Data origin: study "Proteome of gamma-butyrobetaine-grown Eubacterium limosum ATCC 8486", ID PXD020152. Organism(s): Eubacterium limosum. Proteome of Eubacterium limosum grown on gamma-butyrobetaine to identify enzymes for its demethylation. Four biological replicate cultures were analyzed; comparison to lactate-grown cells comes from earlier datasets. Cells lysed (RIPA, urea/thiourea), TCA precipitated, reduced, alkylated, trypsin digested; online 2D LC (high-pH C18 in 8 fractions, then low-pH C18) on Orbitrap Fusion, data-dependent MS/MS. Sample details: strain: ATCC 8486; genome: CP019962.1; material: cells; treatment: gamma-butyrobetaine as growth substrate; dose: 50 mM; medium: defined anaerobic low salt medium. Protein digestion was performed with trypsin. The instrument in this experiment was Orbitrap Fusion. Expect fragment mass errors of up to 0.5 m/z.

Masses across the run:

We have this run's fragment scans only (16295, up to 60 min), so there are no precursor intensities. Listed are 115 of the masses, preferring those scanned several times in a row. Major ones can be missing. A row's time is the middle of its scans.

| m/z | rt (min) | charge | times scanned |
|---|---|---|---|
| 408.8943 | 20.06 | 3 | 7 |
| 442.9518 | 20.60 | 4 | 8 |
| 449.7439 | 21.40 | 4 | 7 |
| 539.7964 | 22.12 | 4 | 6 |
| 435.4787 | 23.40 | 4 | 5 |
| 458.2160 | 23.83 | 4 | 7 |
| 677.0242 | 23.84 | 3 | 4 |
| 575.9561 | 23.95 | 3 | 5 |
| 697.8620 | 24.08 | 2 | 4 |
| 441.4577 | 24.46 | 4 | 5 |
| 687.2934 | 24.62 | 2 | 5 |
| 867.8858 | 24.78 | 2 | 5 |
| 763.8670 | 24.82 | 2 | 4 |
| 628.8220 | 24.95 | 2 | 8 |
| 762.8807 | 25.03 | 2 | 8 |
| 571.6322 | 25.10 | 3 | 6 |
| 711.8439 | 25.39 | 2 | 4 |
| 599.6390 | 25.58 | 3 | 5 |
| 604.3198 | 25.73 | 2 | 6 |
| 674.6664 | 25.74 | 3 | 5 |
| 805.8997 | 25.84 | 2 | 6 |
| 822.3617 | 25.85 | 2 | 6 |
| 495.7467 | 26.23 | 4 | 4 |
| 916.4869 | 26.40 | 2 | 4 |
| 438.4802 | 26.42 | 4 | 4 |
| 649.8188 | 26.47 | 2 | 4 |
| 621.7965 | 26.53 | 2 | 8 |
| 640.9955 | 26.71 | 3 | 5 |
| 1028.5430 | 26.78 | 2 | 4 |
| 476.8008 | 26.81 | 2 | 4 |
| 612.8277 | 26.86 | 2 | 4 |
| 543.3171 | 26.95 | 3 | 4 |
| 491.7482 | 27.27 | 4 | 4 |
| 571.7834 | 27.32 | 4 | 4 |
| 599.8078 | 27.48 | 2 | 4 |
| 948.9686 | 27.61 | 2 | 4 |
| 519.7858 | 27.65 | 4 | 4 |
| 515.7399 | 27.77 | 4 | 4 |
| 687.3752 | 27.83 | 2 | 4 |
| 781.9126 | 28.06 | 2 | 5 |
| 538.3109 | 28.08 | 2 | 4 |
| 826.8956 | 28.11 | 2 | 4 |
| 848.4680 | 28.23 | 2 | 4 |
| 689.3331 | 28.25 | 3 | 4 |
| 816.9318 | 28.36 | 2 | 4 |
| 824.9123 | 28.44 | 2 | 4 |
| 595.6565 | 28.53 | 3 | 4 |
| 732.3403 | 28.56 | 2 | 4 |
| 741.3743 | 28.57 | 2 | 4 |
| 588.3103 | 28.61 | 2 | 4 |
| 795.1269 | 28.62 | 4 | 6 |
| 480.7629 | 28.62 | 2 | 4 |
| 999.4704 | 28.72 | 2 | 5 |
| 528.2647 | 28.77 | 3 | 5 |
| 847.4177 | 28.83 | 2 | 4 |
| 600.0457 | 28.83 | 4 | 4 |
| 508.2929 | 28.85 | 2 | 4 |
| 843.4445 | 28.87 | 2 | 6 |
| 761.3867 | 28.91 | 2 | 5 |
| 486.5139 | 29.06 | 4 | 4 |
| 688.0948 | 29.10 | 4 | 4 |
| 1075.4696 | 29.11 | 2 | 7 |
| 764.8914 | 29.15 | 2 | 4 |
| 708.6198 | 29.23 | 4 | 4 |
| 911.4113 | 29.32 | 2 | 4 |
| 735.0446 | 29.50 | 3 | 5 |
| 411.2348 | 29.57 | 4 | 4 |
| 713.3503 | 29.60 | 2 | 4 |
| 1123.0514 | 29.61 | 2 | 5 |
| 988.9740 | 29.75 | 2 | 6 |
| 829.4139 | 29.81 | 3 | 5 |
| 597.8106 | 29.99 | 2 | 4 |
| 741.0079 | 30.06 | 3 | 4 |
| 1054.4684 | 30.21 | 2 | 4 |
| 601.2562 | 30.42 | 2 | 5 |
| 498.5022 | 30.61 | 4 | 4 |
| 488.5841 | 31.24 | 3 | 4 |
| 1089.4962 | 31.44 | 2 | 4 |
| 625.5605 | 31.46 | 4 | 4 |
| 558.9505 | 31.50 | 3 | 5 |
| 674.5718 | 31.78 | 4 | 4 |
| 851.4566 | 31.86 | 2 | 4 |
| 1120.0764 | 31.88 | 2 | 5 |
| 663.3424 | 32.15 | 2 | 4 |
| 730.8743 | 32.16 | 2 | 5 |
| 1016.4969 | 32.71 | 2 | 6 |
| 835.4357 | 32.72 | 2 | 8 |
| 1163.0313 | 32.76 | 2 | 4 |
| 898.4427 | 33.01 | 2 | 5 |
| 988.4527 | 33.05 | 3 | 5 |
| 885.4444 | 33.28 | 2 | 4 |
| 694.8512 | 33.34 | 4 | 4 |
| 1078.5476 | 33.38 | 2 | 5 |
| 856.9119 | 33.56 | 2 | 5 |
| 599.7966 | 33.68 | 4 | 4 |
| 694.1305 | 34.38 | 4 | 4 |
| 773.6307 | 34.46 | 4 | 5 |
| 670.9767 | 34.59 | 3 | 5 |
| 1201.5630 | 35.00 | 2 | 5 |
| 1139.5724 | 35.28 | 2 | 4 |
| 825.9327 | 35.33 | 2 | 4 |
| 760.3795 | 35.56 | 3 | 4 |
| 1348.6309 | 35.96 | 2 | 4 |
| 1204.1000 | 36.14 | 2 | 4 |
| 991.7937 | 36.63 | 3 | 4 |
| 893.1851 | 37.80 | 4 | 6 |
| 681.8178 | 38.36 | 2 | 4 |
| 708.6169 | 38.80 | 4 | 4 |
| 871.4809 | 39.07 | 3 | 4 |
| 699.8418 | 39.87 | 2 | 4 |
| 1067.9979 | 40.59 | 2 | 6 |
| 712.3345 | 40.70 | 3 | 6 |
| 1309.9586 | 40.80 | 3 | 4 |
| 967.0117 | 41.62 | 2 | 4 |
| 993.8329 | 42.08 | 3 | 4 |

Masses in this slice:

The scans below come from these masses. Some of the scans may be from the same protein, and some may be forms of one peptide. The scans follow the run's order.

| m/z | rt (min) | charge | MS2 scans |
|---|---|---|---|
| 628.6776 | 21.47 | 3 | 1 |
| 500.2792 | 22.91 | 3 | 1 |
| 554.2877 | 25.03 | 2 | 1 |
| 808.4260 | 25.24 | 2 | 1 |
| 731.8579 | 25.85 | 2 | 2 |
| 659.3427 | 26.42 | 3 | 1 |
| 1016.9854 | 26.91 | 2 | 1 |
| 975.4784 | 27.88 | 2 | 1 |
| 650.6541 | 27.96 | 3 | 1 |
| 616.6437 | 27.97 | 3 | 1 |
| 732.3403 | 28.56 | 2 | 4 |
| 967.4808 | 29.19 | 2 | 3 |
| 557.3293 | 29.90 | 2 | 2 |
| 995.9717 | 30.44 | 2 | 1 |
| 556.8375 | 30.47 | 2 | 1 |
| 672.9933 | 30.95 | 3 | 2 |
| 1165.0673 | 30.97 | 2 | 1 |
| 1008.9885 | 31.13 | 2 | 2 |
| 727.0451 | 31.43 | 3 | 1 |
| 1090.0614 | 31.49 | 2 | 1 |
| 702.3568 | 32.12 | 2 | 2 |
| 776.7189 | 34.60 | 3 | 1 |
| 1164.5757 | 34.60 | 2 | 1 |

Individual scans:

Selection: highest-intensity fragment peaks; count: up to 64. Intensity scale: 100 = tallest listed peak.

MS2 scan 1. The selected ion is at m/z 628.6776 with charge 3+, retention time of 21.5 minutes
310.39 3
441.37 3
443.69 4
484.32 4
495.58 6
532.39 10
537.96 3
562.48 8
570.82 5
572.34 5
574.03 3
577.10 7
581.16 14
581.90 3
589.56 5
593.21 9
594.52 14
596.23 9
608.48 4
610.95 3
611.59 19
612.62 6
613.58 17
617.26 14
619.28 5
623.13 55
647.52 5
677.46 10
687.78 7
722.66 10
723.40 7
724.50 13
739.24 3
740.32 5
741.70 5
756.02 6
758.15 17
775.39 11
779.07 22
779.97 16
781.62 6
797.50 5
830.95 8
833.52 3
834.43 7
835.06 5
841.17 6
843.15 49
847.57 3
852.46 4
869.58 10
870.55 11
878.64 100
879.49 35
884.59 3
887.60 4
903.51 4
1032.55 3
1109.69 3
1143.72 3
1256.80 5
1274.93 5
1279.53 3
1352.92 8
Peak annotations:
- y15²⁺, 878.64
- precursor-H2O³⁺, 623.13
- y14²⁺, 843.15
- y13²⁺, 779.07
- b6, 611.59
- y9²⁺, 581.16
- b6-NH3, 594.52
- b7, 724.50
- y6, 775.39
- y4, 532.39
- y12²⁺, 722.66
- b15²⁺ or y15-H2O²⁺, 869.58
- b12, 1352.92
- b6 13C, 612.62
- y5, 647.52
- y7, 903.51
- b8, 852.46
- b10, 1109.69
- b4, 441.37
- y8, 1032.55
Proposed peptides:
1. KAQIAVLQEQQDKQEK - 99%

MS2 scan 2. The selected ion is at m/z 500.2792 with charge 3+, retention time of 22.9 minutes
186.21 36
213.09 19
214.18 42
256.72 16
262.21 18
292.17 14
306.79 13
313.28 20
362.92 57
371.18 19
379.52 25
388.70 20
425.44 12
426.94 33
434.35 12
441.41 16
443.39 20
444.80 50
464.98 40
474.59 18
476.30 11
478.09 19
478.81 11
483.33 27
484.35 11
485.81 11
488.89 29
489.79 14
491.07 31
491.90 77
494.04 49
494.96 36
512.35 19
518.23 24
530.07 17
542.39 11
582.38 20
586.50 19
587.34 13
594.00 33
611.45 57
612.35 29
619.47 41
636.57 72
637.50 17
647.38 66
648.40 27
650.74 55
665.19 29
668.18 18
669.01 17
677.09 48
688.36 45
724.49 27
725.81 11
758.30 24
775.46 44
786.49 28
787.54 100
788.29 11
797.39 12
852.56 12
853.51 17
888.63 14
Against scan 1, this peptide measures about 385.20 Da lighter. Shared peaks include that scan's b4, b6, b7 and b8. Moved by the same mass, divided by the ion's charge: scan 1's y5 to 262.21 (y2 here), y7 to 518.23 (y4 here), y8 to 647.38 (y5 here), y12²⁺ to 530.07 (y9²⁺ here), y13²⁺ to 586.50 (y10²⁺ here).
Peak annotations:
- y5, 647.38
- b7²⁺, 362.92
- b6, 611.45
- y11²⁺, 650.74
- y7²⁺, 444.80
- b12²⁺, 677.09
- y6, 775.46
- b11²⁺, 619.47
- b8²⁺, 426.94
- b6 13C, 612.35
- b7, 724.49
- y5 13C, 648.40
- y4, 518.23
- y10²⁺, 586.50
- b5, 512.35
- y2, 262.21
- y9²⁺, 530.07
- b4, 441.41
- b5²⁺, 256.72
- y7, 888.63
- b8, 852.56
Proposed peptides:
1. KAQIAVLQEQQDK - 99%

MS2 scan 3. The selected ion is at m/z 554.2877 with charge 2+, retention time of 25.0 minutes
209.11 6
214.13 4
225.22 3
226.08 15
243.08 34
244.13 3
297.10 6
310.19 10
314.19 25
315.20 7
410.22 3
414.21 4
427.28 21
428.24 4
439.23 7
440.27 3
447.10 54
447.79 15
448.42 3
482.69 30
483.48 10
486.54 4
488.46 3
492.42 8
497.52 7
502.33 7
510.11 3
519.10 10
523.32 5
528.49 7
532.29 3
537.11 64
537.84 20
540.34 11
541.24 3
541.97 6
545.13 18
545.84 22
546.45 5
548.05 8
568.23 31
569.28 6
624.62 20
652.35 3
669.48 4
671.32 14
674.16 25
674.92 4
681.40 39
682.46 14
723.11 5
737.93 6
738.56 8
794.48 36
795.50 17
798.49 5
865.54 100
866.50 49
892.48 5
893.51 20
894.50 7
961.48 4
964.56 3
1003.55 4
Peak annotations:
- y7, 865.54
- y7 13C, 866.50
- y5, 681.40
- y6, 794.48
- b2, 243.08
- y4, 568.23
- b3, 314.19
- b4, 427.28
- precursor-H2O²⁺, 545.13
- y6 13C, 795.50
- b2-NH3, 226.08
- y5 13C, 682.46
- b5, 540.34
- y2, 310.19
- y3, 439.23
- y4 13C, 569.28
- b3-NH3, 297.10
- b7, 798.49
- b5-NH3, 523.32
- b8, 961.48
- b4 13C, 428.24
- b6, 669.48
- b4-NH3, 410.22
- b5 13C, 541.24
- b2-H2O, 225.22
- y3 13C, 440.27
- b6-NH3, 652.35
Proposed peptides:
1. NQALIEEYK - 99%

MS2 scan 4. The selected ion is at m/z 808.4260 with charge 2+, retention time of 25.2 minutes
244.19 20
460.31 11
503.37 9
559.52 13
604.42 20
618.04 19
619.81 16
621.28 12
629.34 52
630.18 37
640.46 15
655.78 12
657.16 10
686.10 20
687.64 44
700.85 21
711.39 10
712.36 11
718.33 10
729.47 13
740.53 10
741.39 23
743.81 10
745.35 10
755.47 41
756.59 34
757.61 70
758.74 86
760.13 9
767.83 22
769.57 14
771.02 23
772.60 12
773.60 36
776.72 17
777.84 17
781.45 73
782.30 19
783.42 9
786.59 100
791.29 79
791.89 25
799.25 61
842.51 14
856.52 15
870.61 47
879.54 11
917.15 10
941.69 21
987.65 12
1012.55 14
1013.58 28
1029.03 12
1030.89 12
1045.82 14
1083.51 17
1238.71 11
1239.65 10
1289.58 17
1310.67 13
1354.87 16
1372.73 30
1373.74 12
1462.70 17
Peak annotations:
- y8, 757.61
- precursor-H2O²⁺, 799.25
- y7, 629.34
- y9, 870.61
- b14, 1372.73
- y10, 941.69
- b5, 604.42
- y2, 244.19
- b11-H2O, 1083.51
- y13, 1289.58
- b14-H2O, 1354.87
- b8-NH3, 842.51
- y11, 1012.55
- b7-NH3, 729.47
- b9, 987.65
- b14 13C, 1373.74
- y8-NH3, 740.53
- a7, 718.33
Proposed peptides:
1. TPQNYAAIQGGATVPK - 90%

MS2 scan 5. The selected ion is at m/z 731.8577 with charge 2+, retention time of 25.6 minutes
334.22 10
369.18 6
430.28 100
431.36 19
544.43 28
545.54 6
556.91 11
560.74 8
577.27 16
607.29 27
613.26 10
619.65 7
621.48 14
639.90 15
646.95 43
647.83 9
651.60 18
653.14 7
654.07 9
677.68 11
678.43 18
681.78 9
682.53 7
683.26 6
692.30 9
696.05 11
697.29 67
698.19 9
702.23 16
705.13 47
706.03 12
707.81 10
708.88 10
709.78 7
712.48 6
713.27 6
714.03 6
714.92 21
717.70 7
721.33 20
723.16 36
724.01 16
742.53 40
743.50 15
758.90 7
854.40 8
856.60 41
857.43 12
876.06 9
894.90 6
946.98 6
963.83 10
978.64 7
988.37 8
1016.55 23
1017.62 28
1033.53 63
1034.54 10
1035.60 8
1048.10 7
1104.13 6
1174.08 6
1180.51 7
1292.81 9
Peak annotations:
- y4, 430.28
- b9, 1033.53
- y11²⁺, 646.95
- y8, 856.60
- y7, 742.53
- precursor-H2O²⁺, 723.16
- y5, 544.43
- b5, 607.29
- y9, 1016.55
- b6, 721.33
- y4 13C, 431.36
- y7 13C, 743.50
- y8 13C, 857.43
- b3, 334.22
- b9 13C, 1034.54
- y11, 1292.81
- y5 13C, 545.54
Proposed peptides:
1. AVYLC[Carbamidomethyl]NPTNPTGR - 99%

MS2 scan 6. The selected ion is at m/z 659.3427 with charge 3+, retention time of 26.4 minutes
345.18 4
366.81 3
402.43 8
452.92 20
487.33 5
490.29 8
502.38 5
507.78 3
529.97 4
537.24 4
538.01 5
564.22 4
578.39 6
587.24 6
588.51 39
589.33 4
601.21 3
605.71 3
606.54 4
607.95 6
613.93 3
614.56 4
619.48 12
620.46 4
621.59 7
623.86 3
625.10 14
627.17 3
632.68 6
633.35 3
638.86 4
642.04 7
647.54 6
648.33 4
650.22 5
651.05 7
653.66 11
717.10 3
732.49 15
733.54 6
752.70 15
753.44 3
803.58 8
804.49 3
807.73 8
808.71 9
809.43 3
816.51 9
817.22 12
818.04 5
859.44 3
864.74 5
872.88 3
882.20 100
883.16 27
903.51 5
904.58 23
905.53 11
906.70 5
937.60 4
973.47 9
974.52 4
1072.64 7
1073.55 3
Peak annotations:
- y16²⁺, 882.20
- y16³⁺, 588.51
- y8, 904.58
- y8²⁺, 452.92
- y6, 732.49
- y14²⁺, 752.70
- y5, 619.48
- precursor-H2O³⁺, 653.66
- y8 13C, 905.53
- b9, 973.47
- y15²⁺, 816.51
- y7²⁺, 402.43
- y15-H2O²⁺, 807.73
- y4, 490.29
- y7, 803.58
- b10, 1072.64
- y6 13C, 733.54
- b9²⁺, 487.33
- y10²⁺, 538.01
- b9 13C, 974.52
- b3, 345.18
- y5 13C, 620.46
- y13²⁺, 717.10
- y7 13C, 804.49
- b10 13C, 1073.55
Proposed peptides:
1. NVMQADKDAVTALENTKK - 99%

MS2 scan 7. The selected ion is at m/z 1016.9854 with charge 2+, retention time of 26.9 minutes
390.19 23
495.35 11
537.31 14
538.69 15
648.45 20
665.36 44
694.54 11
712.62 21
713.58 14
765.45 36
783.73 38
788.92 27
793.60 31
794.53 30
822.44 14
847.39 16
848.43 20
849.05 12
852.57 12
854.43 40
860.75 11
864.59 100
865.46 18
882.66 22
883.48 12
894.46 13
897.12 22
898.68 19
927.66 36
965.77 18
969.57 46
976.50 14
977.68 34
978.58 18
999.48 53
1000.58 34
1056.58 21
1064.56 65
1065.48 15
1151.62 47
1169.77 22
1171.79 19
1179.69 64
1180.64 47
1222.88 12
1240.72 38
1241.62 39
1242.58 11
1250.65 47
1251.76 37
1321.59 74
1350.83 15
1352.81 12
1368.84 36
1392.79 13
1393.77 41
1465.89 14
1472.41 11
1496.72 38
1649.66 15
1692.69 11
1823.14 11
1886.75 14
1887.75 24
Peak annotations:
- y8, 864.59
- y13, 1321.59
- y10, 1064.56
- y11, 1179.69
- y12, 1250.65
- b13-H2O, 1151.62
- y11 13C, 1180.64
- b11, 969.57
- y6, 665.36
- b10, 854.43
- b14, 1240.72
- b16, 1496.72
- b9, 783.73
- y12 13C, 1251.76
- b9-H2O, 765.45
- b15, 1368.84
- y9, 977.68
- y7, 793.60
- y4, 390.19
- b13, 1169.77
- b8, 712.62
- b12, 1056.58
- y6-NH3, 648.45
- y8 13C, 865.46
- y9 13C, 978.58
- y8-NH3, 847.39
- y16, 1649.66
- b15-H2O, 1350.83
- y10 13C, 1065.48
- y5, 537.31
- y14, 1392.79
- b8-H2O, 694.54
- b6-H2O, 495.35
Proposed peptides:
1. AGIAAEQAAADSIAQQM[Oxidation]GGEK - 99%

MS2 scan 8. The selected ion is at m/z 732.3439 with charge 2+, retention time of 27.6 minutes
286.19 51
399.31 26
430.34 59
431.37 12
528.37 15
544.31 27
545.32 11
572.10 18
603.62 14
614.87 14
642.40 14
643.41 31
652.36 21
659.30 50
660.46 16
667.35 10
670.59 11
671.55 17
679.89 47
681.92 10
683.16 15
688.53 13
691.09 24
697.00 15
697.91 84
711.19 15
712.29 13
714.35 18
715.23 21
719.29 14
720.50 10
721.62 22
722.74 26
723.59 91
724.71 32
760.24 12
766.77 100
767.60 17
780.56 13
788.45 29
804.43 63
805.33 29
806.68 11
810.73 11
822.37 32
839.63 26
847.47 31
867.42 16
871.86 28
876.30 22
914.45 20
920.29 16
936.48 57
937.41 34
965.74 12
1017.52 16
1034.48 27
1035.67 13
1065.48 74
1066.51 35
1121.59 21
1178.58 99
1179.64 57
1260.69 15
Peak annotations:
- y10, 1178.58
- precursor-H2O²⁺, 723.59
- y9, 1065.48
- y4, 430.34
- y8, 936.48
- y10 13C, 1179.64
- b2, 286.19
- y6, 659.30
- y9 13C, 1066.51
- y8 13C, 937.41
- y7, 822.37
- b6-NH3, 788.45
- b8, 1034.48
- y5, 544.31
- b3, 399.31
- y6 13C, 660.46
- b8-NH3, 1017.52
- b4, 528.37
- b10, 1260.69
- b5, 642.40
- b8 13C, 1035.67
- y4 13C, 431.37
- y5 13C, 545.32
Proposed peptides:
1. VWIENYDNPEGK - 99%

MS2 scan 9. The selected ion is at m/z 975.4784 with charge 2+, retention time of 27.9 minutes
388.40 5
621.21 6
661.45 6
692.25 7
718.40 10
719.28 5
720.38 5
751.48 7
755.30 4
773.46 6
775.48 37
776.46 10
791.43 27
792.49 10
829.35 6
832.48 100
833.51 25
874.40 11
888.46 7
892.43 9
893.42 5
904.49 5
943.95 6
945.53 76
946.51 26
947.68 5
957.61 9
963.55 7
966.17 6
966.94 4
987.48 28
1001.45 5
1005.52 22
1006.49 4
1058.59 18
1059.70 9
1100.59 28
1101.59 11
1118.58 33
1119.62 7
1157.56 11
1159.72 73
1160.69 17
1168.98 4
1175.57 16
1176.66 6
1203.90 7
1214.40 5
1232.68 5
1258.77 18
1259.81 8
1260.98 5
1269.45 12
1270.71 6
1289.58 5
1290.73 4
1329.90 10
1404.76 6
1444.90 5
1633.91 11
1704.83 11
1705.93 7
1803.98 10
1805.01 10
Peak annotations:
- y10, 832.48
- y11, 945.53
- y13, 1159.72
- y9, 775.48
- b11, 1118.58
- b10-H2O, 987.48
- b11-H2O, 1100.59
- b8, 791.43
- y11 13C, 946.51
- y10 13C, 833.51
- b10, 1005.52
- y12, 1058.59
- y14, 1258.77
- y13 13C, 1160.69
- b12, 1175.57
- b18, 1633.91
- b12-H2O, 1157.56
- b11-H2O 13C, 1101.59
- b9-H2O, 874.40
- b19, 1704.83
- y15, 1329.90
- b20, 1803.98
- y9 13C, 776.46
- b20 13C, 1805.01
- b8 13C, 792.49
- y8, 718.40
- b9, 892.43
- y12 13C, 1059.70
- y14 13C, 1259.81
- b11 13C, 1119.62
- b19 13C, 1705.93
- b7, 692.25
- b15, 1404.76
- y7, 661.45
- b8-H2O, 773.46
- b6, 621.21
- b12 13C, 1176.66
- b13, 1232.68
- y16, 1444.90
- y8 13C, 719.28
- y4, 388.40
- b14, 1289.58
- b9 13C, 893.42
- b14 13C, 1290.73
- b10 13C, 1006.49
Proposed peptides:
1. AM[Oxidation]AESDAVTIIGGGDSAAAVK - 99%

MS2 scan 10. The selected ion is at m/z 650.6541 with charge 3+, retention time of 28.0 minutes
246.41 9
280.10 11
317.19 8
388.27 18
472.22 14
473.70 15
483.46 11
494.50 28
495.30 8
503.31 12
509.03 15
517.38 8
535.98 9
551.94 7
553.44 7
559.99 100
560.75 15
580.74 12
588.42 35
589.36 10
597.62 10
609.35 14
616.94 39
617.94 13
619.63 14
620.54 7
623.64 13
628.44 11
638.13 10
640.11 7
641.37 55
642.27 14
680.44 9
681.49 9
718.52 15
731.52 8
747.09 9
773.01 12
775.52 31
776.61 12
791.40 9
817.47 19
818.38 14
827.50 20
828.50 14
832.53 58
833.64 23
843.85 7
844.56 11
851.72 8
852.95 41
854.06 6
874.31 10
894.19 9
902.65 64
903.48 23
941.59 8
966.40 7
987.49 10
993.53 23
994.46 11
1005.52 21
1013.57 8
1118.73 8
The same neutral mass as scan 9, at another charge and at about the same time. Recurring here: that scan's b8, b10, b11, y8, y9 and y10.
Peak annotations:
- b11²⁺, 559.99
- b20²⁺, 902.65
- y10, 832.53
- b19²⁺, 852.95
- b13²⁺, 616.94
- b12²⁺, 588.42
- y9, 775.52
- b10-H2O²⁺, 494.50
- y10 13C, 833.64
- b10, 1005.52
- b18²⁺, 817.47
- y4 or y9²⁺, 388.27
- y8, 718.52
- b10²⁺, 503.31
- y13²⁺, 580.74
- b17-H2O²⁺, 773.01
- y9 13C, 776.61
- b10-H2O, 987.49
- b8, 791.40
- y2, 246.41
- y3, 317.19
- b11, 1118.73
Proposed peptides:
1. AM[Oxidation]AESDAVTIIGGGDSAAAVK - 90%

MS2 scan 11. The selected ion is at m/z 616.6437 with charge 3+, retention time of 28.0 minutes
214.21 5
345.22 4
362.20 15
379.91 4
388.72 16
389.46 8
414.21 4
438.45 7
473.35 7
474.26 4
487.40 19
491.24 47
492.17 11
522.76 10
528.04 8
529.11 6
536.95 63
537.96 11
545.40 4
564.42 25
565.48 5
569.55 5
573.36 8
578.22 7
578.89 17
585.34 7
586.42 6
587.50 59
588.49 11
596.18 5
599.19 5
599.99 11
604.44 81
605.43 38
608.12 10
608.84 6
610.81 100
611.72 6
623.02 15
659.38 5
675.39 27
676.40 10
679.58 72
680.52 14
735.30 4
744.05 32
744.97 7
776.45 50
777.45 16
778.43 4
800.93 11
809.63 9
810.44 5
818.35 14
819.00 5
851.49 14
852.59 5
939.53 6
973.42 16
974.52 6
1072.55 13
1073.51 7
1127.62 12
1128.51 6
Relative to scan 6, this peptide measures about 128.10 Da lighter. Recurring here: scan 6's b9, b9²⁺ and b10. Moved by the same mass: scan 6's y4 to 362.20 (y3 here), y5 to 491.24 (y4 here), y6 to 604.44 (y5 here), y7 to 675.39 (y6 here), y8 to 776.45 (y7 here).
Peak annotations:
- precursor-H2O³⁺, 610.81
- y5, 604.44
- b13²⁺, 679.58
- b10²⁺, 536.95
- b11²⁺, 587.50
- y7, 776.45
- y4, 491.24
- y5 13C, 605.43
- b14²⁺, 744.05
- y6, 675.39
- b9²⁺, 487.40
- y7 13C, 777.45
- b9, 973.42
- y7²⁺, 388.72
- b12²⁺, 623.02
- y3, 362.20
- b16²⁺, 851.49
- y15²⁺, 818.35
- b10, 1072.55
- b15²⁺, 800.93
- y4 13C, 492.17
- y6 13C, 676.40
- y10-NH3²⁺ or y10-H2O²⁺, 522.76
- b10 13C, 1073.51
- y8²⁺, 438.45
- b9 13C, 974.52
- b2, 214.21
- b6, 659.38
Proposed peptides:
1. NVMQADKDAVTALENTK - 99%

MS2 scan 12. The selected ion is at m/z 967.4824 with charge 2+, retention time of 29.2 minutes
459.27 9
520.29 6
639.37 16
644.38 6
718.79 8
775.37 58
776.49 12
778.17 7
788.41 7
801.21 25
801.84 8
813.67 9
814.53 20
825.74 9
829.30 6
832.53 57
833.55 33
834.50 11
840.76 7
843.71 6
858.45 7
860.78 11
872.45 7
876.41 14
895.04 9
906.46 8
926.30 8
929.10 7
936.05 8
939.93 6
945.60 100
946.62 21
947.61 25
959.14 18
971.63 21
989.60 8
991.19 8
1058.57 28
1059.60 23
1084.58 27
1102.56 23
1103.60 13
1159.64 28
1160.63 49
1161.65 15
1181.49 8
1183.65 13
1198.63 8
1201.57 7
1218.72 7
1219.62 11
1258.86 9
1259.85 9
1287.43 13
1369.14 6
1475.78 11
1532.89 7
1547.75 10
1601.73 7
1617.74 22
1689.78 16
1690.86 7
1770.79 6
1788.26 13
Against scan 10, this peptide measures about 15.99 Da lighter. Shared peaks include that scan's y10. Moved by the same mass: scan 10's b10 to 989.60, b11 to 1102.56.
Peak annotations:
- y11, 945.60
- b8 or y9, 775.37
- y10, 832.53
- y10 13C, 833.55
- y12, 1058.57
- y13 or b12, 1159.64
- b11-H2O, 1084.58
- y12 13C, 1059.60
- b11, 1102.56
- b18, 1617.74
- y11 13C, 946.62
- y10-H2O, 814.53
- b9, 876.41
- b11 13C, 1103.60
- b16, 1475.78
- y5, 459.27
- y14, 1258.86
- y14 13C, 1259.85
- b13-H2O, 1198.63
- b10, 989.60
- b9-H2O, 858.45
- y7-NH3, 644.38
Proposed peptides:
1. AMAESDAVTIIGGGDSAAAVK - 99%

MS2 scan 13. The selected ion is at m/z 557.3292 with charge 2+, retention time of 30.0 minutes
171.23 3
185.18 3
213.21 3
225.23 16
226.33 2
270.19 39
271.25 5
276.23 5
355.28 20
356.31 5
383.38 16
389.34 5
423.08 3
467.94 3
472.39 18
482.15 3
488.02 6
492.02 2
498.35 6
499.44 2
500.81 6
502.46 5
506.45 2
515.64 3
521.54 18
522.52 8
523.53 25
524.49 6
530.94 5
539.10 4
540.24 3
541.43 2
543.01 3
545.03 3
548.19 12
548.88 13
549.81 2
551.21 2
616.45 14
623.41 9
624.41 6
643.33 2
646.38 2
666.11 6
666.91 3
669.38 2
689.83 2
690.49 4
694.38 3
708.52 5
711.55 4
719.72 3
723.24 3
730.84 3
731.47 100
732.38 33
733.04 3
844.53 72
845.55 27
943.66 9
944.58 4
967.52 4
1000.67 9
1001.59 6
Peak annotations:
- y6, 731.47
- y7, 844.53
- b3, 270.19
- y6 13C, 732.38
- y7 13C, 845.55
- a4, 355.28
- y8²⁺, 472.39
- b4, 383.38
- y5, 616.45
- precursor-H2O²⁺, 548.19
- y9, 1000.67
- y8, 943.66
- y9 13C, 1001.59
- y9²⁺, 500.81
- b5, 498.35
- b7-NH3, 708.52
- y2, 276.23
- y3, 389.34
- y4, 502.46
- b9, 967.52
- y8 13C, 944.58
- b2, 171.23
- b5 13C, 499.44
Proposed peptides:
1. IGVIN[Deamidated]NLLEK - 99%

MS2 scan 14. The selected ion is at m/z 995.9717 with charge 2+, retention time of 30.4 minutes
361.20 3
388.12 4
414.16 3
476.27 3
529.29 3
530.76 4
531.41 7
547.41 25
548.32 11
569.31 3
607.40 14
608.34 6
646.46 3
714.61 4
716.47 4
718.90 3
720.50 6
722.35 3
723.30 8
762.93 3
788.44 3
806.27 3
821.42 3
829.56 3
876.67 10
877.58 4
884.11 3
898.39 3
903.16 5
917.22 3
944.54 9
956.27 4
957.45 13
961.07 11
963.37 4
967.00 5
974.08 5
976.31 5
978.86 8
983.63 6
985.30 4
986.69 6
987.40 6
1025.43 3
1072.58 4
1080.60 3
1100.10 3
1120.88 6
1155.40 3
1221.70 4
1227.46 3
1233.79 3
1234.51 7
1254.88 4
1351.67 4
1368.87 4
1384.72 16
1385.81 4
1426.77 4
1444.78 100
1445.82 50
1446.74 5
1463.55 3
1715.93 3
Peak annotations:
- y13, 1444.78
- y13 13C, 1445.82
- b5, 547.41
- b13, 1384.72
- y5, 607.40
- b5 13C, 548.32
- y8, 876.67
- y5 13C, 608.34
- y6, 720.50
- b9-NH3, 983.63
- y16²⁺, 903.16
- b13 13C, 1385.81
- y13-H2O, 1426.77
- y8 13C, 877.58
- y15²⁺, 829.56
- b5-H2O, 529.29
- b16, 1715.93
Proposed peptides:
1. ADFNVPLNEDGVITDDTR - 99%

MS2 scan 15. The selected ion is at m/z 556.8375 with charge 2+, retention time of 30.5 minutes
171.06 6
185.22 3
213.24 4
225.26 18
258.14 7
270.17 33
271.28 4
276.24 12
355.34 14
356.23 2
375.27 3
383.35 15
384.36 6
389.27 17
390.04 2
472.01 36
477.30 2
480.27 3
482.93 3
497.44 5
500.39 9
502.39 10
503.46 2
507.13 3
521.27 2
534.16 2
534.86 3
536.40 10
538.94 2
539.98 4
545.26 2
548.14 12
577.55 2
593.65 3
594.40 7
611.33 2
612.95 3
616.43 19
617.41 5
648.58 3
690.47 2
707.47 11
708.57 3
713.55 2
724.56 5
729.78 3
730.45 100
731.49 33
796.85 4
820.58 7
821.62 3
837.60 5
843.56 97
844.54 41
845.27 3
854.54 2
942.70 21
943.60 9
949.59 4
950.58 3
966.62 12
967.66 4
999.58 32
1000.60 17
Relative to scan 13, this peptide measures about 0.98 Da lighter. The peaks in common include scan 13's b3, b4, y2, y3, y4, y5, y8²⁺ and y9²⁺.
Peak annotations:
- y6, 730.45
- y7, 843.56
- y7 13C, 844.54
- y8²⁺, 472.01
- y6 13C, 731.49
- b3, 270.17
- y9, 999.58
- y8, 942.70
- y5, 616.43
- y3, 389.27
- y9 13C, 1000.60
- b4, 383.35
- a4, 355.34
- y2, 276.24
- precursor-H2O²⁺, 548.14
- b9, 966.62
- b7-NH3, 707.47
- y4, 502.39
- y8 13C, 943.60
- y9²⁺, 500.39
- b8-NH3, 820.58
- y2-H2O, 258.14
- b6-NH3, 594.40
- b2, 171.06
- y5 13C, 617.41
- b5, 497.44
- b8, 837.60
- b7, 724.56
- b9 13C, 967.66
- b9-NH3, 949.59
- b8-NH3 13C, 821.62
- b5-NH3, 480.27
- b7-NH3 13C, 708.57
- b6, 611.33
- y4 13C, 503.46
Proposed peptides:
1. IGVINNLLEK - 99%

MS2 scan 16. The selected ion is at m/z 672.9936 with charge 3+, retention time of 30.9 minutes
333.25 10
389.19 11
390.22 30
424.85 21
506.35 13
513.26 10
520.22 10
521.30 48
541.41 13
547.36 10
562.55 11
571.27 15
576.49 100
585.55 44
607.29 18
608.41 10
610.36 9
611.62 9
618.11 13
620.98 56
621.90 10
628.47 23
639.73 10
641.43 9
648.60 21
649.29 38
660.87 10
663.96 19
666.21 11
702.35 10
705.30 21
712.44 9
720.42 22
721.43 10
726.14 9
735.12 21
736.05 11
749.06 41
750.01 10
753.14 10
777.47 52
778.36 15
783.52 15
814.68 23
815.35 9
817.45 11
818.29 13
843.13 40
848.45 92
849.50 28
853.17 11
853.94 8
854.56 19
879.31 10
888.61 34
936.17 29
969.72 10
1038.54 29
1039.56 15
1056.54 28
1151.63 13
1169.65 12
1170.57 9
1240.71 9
Compared with scan 7, this peptide measures about 16.00 Da lighter. Recurring here: that scan's b8, b9, b10, b12, b13, b14 and y4. Shifted by that mass: that scan's y5 to 521.30, y6 to 649.29, y7 to 777.47, y8 to 848.45.
Peak annotations:
- b13-H2O²⁺, 576.49
- y8, 848.45
- b14²⁺, 620.98
- y7, 777.47
- y5, 521.30
- b13²⁺, 585.55
- b16²⁺, 749.06
- b18²⁺, 843.13
- y6, 649.29
- y18²⁺, 888.61
- y4, 390.22
- b12-H2O, 1038.54
- b20²⁺ or y19-H2O²⁺, 936.17
- y8 13C, 849.50
- b12, 1056.54
- b17²⁺, 814.68
- y8²⁺, 424.85
- b10, 854.56
- b9, 783.52
- y7 13C, 778.36
- b12-H2O 13C, 1039.56
- b13-H2O, 1151.63
- y12²⁺, 618.11
- b13, 1169.65
- y7²⁺, 389.19
- y17²⁺, 853.17
- y16²⁺, 817.45
- b6, 513.26
- y15²⁺, 753.14
- y3, 333.25
- b14, 1240.71
- b13 13C, 1170.57
- b8, 712.44
- b7, 641.43
Proposed peptides:
1. AGIAAEQAAADSIAQQMGGEK - 99%

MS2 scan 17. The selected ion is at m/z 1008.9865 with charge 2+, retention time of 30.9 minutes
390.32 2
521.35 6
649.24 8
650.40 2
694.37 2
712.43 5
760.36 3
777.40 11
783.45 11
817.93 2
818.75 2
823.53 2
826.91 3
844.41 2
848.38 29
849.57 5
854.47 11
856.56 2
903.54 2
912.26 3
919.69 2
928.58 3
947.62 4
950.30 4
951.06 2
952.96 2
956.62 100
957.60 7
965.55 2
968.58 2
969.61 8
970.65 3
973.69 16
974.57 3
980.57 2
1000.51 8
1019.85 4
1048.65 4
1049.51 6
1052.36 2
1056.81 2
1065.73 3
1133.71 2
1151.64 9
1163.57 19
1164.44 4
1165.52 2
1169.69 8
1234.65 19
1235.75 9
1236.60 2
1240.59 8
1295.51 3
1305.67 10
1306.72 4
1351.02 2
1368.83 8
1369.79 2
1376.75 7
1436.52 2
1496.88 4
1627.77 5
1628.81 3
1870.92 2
Same neutral mass as scan 16, at another charge and at about the same time. The peaks in common include scan 16's b10, b13, b14, y4, y5, y6, y7 and y8.
Peak annotations:
- y8, 848.38
- y11, 1163.57
- y12, 1234.65
- y20²⁺, 973.69
- b9, 783.45
- y7, 777.40
- b10, 854.47
- y13, 1305.67
- b13-H2O, 1151.64
- y12 13C, 1235.75
- b13, 1169.69
- y6, 649.24
- b15, 1368.83
- b14, 1240.59
- b11, 969.61
- y14, 1376.75
- y5, 521.35
- b17, 1627.77
- y8 13C, 849.57
- b8, 712.43
- b16, 1496.88
- y10, 1048.65
- y13 13C, 1306.72
- y11 13C, 1164.44
- b17 13C, 1628.81
- y7-NH3, 760.36
- b11 13C, 970.65
- b15 13C, 1369.79
- b8-H2O, 694.37
- y6 13C, 650.40
- y4, 390.32
Proposed peptides:
1. AGIAAEQAAADSIAQQMGGEK - 99%

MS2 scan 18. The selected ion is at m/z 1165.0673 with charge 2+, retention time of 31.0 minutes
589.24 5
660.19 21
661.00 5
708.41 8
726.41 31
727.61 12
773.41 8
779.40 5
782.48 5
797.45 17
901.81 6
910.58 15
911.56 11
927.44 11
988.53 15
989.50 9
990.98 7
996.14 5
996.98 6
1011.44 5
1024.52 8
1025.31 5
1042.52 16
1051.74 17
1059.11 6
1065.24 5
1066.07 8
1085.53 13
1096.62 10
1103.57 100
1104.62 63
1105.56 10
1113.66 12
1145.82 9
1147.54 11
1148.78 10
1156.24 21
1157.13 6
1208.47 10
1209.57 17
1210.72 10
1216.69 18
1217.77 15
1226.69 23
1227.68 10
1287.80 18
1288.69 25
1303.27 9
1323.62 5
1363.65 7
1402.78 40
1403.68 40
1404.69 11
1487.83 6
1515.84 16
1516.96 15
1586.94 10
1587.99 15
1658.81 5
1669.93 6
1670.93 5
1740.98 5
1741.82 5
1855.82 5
Peak annotations:
- y10, 1103.57
- y10 13C, 1104.62
- y13, 1402.78
- y13 13C, 1403.68
- b7-NH3, 726.41
- b12, 1226.69
- precursor-H2O²⁺, 1156.24
- y11, 1216.69
- y12, 1287.80
- b8-NH3, 797.45
- y20²⁺, 1051.74
- b12-NH3, 1209.57
- y14, 1515.84
- b10, 1042.52
- b9-NH3, 910.58
- y14 13C, 1516.96
- y9, 988.53
- y11 13C, 1217.77
- y10-H2O or a11, 1085.53
- b11, 1113.66
- b7-NH3 13C, 727.61
- b9-NH3 13C, 911.56
- b9, 927.44
- b11-NH3, 1096.62
- y15, 1586.94
- b12 13C, 1227.68
- b12-NH3 13C, 1210.72
- y9 13C, 989.50
- b10-H2O, 1024.52
- y7, 773.41
- b16, 1669.93
- b16 13C, 1670.93
- b18, 1855.82
- b13-H2O, 1323.62
- b17 13C, 1741.82
- b17, 1740.98
- y5, 589.24
Proposed peptides:
1. QVNESNAAIDAIN[Deamidated]SQIADLDAR - 85%
2. QVNESNAAIDAINSQ[Deamidated]IADLDAR - 10%
The peaks do not settle the modification site.

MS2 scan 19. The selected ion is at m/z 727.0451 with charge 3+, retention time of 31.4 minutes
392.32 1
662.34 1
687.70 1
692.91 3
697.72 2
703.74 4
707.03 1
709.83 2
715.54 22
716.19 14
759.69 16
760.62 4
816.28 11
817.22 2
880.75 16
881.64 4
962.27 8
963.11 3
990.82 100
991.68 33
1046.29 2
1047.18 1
Peak annotations:
- y18²⁺, 990.82
- y14²⁺, 759.69
- y16²⁺, 880.75
- y15²⁺, 816.28
- y17²⁺, 962.27
- y19³⁺, 703.74
- b6, 662.34
Proposed peptides:
1. AQGYEIGSSLLEEDKIDLAK - 90%

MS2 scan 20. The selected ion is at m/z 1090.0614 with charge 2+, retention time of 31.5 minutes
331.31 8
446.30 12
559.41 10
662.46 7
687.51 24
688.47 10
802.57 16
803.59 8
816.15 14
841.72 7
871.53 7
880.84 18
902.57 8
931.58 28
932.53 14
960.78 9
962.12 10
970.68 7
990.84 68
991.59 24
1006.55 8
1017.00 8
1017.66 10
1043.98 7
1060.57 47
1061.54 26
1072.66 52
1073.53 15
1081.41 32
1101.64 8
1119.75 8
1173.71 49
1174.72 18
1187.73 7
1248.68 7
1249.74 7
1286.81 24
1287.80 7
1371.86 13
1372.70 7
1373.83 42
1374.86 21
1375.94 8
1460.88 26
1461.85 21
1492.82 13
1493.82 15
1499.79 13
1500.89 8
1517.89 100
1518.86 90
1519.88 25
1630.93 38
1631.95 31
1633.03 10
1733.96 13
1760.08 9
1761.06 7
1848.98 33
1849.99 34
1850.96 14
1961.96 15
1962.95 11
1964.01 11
The same neutral mass as scan 19, in a different charge state and at about the same time. Recurring here: scan 19's b6, y15²⁺, y16²⁺, y17²⁺ and y18²⁺.
Peak annotations:
- y14, 1517.89
- y14 13C, 1518.86
- y18²⁺, 990.84
- y10, 1173.71
- y9, 1060.57
- y12, 1373.83
- y15, 1630.93
- b17 13C, 1849.99
- b17, 1848.98
- precursor-H2O²⁺, 1081.41
- y15 13C, 1631.95
- y8, 931.58
- y9 13C, 1061.54
- y13, 1460.88
- y6, 687.51
- y11, 1286.81
- y12 13C, 1374.86
- y13 13C, 1461.85
- y10 13C, 1174.72
- y16²⁺, 880.84
- y7, 802.57
- b14 13C, 1493.82
- b18, 1961.96
- y8 13C, 932.53
- y15²⁺, 816.15
- b14, 1492.82
- b16, 1733.96
- y14-H2O, 1499.79
- y4, 446.30
- b18 13C, 1962.95
- y6 13C, 688.47
- y5, 559.41
- y17²⁺, 962.12
- y16, 1760.08
- b11, 1119.75
- y3, 331.31
- b10, 1006.55
- b19²⁺, 1017.00
- b11-H2O, 1101.64
- y7 13C, 803.59
- b12, 1248.68
- y16-H2O²⁺, 871.53
- y16 13C, 1761.06
- b12 13C, 1249.74
- b6, 662.46
- y11 13C, 1287.80
Proposed peptides:
1. AQGYEIGSSLLEEDKIDLAK - 99%

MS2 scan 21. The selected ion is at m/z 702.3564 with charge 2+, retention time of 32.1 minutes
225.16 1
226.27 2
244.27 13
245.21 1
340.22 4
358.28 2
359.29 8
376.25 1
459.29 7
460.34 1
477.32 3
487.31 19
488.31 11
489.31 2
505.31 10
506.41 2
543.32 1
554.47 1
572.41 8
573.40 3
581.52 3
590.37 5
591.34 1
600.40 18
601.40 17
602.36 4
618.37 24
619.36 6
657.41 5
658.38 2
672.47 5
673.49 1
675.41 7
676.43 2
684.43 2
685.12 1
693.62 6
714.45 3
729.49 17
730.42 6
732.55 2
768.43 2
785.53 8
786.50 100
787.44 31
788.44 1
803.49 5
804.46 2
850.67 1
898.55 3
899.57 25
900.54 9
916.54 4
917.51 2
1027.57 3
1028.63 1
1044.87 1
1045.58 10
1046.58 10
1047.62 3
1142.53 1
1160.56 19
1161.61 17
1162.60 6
Peak annotations:
- y8, 786.50
- y8 13C, 787.44
- y9, 899.57
- b5, 618.37
- b11, 1160.56
- b4-H2O, 487.31
- b5-H2O, 600.40
- y11, 1161.61
- y7, 729.49
- y5, 601.40
- y2, 244.27
- y4, 488.31
- y10, 1046.58
- b4, 505.31
- b10, 1045.58
- y9 13C, 900.54
- y11-H2O²⁺, 572.41
- y3, 359.29
- b8-H2O, 785.53
- b6, 675.41
- b5 13C, 619.36
- precursor-H2O²⁺, 693.62
- y7 13C, 730.42
- y11 13C, 1162.60
- b8, 803.49
- b6-H2O, 657.41
- a5, 590.37
- y6, 672.47
- b9, 916.54
- b3-H2O, 340.22
- y5 13C, 602.36
- b9-H2O, 898.55
- b10-H2O, 1027.57
- a4, 477.32
- y11²⁺, 581.52
- y10 13C, 1047.62
- b7-H2O, 714.45
- b3, 358.28
- b6 13C, 676.43
- b8 13C, 804.46
- y4 13C, 489.31
- b6-H2O 13C, 658.38
- b9 13C, 917.51
- b4 13C, 506.41
- y6 13C, 673.49
Proposed peptides:
1. ELDFIGGALEDPK - 99%

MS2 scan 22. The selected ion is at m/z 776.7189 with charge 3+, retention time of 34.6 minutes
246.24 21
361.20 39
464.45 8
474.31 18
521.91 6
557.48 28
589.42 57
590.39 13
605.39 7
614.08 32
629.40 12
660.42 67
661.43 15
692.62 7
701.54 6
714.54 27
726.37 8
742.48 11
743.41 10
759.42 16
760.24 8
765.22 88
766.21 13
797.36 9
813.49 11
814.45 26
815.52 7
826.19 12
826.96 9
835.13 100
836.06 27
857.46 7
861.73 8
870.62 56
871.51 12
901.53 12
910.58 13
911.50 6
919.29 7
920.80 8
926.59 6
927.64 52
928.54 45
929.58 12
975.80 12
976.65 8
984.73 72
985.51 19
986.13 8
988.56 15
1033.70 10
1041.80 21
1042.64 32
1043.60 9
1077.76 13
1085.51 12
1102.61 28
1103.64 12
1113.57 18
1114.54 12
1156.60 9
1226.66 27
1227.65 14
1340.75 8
Relative to scan 18, this peptide measures about 0.99 Da lighter. Recurring here: that scan's b9, b11, b12, y5 and y9.
Peak annotations:
- b16²⁺, 835.13
- b19²⁺, 984.73
- y6, 660.42
- y5, 589.42
- b17²⁺, 870.62
- b9, 927.64
- y3, 361.20
- b12²⁺, 614.08
- b11²⁺, 557.48
- y10, 1102.61
- b12, 1226.66
- b14²⁺, 714.54
- b8, 814.45
- y2, 246.24
- b11, 1113.57
- y4, 474.31
- y9, 988.56
- y6 13C, 661.43
- b12 13C, 1227.65
- b9-NH3, 910.58
- b21²⁺, 1077.76
- y5 13C, 590.39
- b16-H2O²⁺, 826.19
- y10 13C, 1103.64
- y8, 901.53
- b11 13C, 1114.54
- b8-NH3, 797.36
- b9²⁺, 464.45
- b17-H2O²⁺, 861.73
- b7-NH3, 726.37
- b13, 1340.75
- y13-H2O²⁺, 692.62
- b8 13C, 815.52
- b18-H2O²⁺, 919.29
- b9-NH3 13C, 911.50
- y13²⁺, 701.54
- b10²⁺, 521.91
Proposed peptides:
1. QVNESNAAIDAINSQIADLDAR - 99%

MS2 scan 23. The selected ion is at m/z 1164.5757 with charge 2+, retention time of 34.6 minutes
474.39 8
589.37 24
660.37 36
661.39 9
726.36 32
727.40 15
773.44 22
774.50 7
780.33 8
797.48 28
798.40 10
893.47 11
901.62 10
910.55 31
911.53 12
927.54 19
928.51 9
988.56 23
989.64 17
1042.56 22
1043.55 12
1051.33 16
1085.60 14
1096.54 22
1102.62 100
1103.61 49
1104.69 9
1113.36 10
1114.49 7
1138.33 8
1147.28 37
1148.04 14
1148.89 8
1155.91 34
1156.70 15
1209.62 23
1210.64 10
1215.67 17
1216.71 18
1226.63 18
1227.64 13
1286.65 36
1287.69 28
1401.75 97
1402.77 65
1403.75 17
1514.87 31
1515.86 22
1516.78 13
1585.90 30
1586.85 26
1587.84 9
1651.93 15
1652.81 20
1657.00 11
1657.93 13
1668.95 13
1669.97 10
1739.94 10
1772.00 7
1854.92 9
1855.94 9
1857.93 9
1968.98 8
Same neutral mass as scan 22, in a different charge state and at about the same time. Recurring here: scan 22's b9, b12, y4, y5, y6, y8, y9 and y10.
Peak annotations:
- y10, 1102.62
- y13, 1401.75
- y13 13C, 1402.77
- y10 13C, 1103.61
- y6, 660.37
- y12, 1286.65
- precursor-H2O²⁺, 1155.91
- b7-NH3, 726.36
- y14, 1514.87
- b9-NH3, 910.55
- y15, 1585.90
- y12 13C, 1287.69
- b8-NH3, 797.48
- y15 13C, 1586.85
- y5, 589.37
- b12-NH3, 1209.62
- y9, 988.56
- b10, 1042.56
- y14 13C, 1515.86
- y7, 773.44
- b11-NH3, 1096.54
- b9, 927.54
- b12, 1226.63
- y11, 1215.67
- y9 13C, 989.64
- y20²⁺, 1051.33
- b16-NH3, 1651.93
- b7-NH3 13C, 727.40
- y10-NH3 or a11, 1085.60
- b12 13C, 1227.64
- y16 13C, 1657.93
- b16, 1668.95
- b9-NH3 13C, 911.53
- b10 13C, 1043.55
- y16, 1657.00
- b17, 1739.94
- y8, 901.62
- b12-NH3 13C, 1210.64
- b8-NH3 13C, 798.40
- b16 13C, 1669.97
- b18 13C, 1855.94
- b9 13C, 928.51
- b18, 1854.92
- y6 13C, 661.39
- y18, 1857.93
- y4, 474.39
- y19-H2O, 1968.98
- y7 13C, 774.50
Proposed peptides:
1. QVNESNAAIDAINSQIADLDAR - 99%

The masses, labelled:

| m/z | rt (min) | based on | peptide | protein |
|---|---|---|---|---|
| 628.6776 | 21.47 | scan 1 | KAQIAVLQEQQDKQEK | Peptidoglycan DD-metalloendopeptidase family protein (A0AAC9QQD0) |
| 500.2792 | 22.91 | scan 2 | KAQIAVLQEQQDK | Peptidoglycan DD-metalloendopeptidase family protein (A0AAC9QQD0) |
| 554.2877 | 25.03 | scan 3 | NQALIEEYK | Peptidoglycan DD-metalloendopeptidase family protein (A0AAC9QQD0) |
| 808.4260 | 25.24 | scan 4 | TPQNYAAIQGGATVPK | SipW-cognate class signal peptide (A0A6N3BF52) |
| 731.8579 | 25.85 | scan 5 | AVYLC[Carbamidomethyl]NPTNPTGR | Aminotransferase (A0AAC9W3Q6) |
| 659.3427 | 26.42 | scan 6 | NVMQADKDAVTALENTKK | Peptidoglycan DD-metalloendopeptidase family protein (A0AAC9QQD0) |
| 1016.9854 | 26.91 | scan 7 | AGIAAEQAAADSIAQQM[Oxidation]GGEK | Peptidoglycan DD-metalloendopeptidase family protein (A0AAC9QQD0) |
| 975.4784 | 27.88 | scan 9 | AM[Oxidation]AESDAVTIIGGGDSAAAVK | pgk |
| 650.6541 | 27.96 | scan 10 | AM[Oxidation]AESDAVTIIGGGDSAAAVK | pgk |
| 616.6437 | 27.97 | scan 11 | NVMQADKDAVTALENTK | Peptidoglycan DD-metalloendopeptidase family protein (A0AAC9QQD0) |
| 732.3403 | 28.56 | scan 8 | VWIENYDNPEGK | SipW-cognate class signal peptide (A0A6N3BF52) |
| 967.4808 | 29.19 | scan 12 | AMAESDAVTIIGGGDSAAAVK | pgk |
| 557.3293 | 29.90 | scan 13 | IGVIN[Deamidated]NLLEK | pgk |
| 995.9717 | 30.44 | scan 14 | ADFNVPLNEDGVITDDTR | pgk |
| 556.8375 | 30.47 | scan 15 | IGVINNLLEK | pgk |
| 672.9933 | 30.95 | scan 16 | AGIAAEQAAADSIAQQMGGEK | Peptidoglycan DD-metalloendopeptidase family protein (A0AAC9QQD0) |
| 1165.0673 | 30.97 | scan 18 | QVNESNAAIDAIN[Deamidated]SQIADLDAR (site uncertain) | Peptidoglycan DD-metalloendopeptidase family protein (A0AAC9QQD0) |
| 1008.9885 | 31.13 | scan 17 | AGIAAEQAAADSIAQQMGGEK | Peptidoglycan DD-metalloendopeptidase family protein (A0AAC9QQD0) |
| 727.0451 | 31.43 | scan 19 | AQGYEIGSSLLEEDKIDLAK | pgk |
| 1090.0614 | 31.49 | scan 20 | AQGYEIGSSLLEEDKIDLAK | pgk |
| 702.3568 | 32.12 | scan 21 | ELDFIGGALEDPK | pgk |
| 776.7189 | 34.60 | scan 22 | QVNESNAAIDAINSQIADLDAR | Peptidoglycan DD-metalloendopeptidase family protein (A0AAC9QQD0) |
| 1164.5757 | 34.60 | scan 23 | QVNESNAAIDAINSQIADLDAR | Peptidoglycan DD-metalloendopeptidase family protein (A0AAC9QQD0) |

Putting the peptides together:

- Scans 1, 2, 3, 6, 7, 11, 16, 17, 18, 22 and 23: 7 peptides of Peptidoglycan DD-metalloendopeptidase family protein (B2M23_00220, A0AAC9QQD0). These scans cover residues 61-82, 87-102, 141-158 and 195-224 of its 377 residues.
- Scans 4 and 8: 2 peptides of SipW-cognate class signal peptide (ELLFYP34_02521, A0A6N3BF52). These scans cover residues 68-83 and 85-96 of its 211 residues.
- Scans 9, 10, 12, 13, 14, 15, 19, 20 and 21: 5 peptides of Phosphoglycerate kinase (pgk, A0AAC9QQX7). These scans cover residues 19-36, 176-188, 204-213, 230-249 and 339-359 of its 395 residues.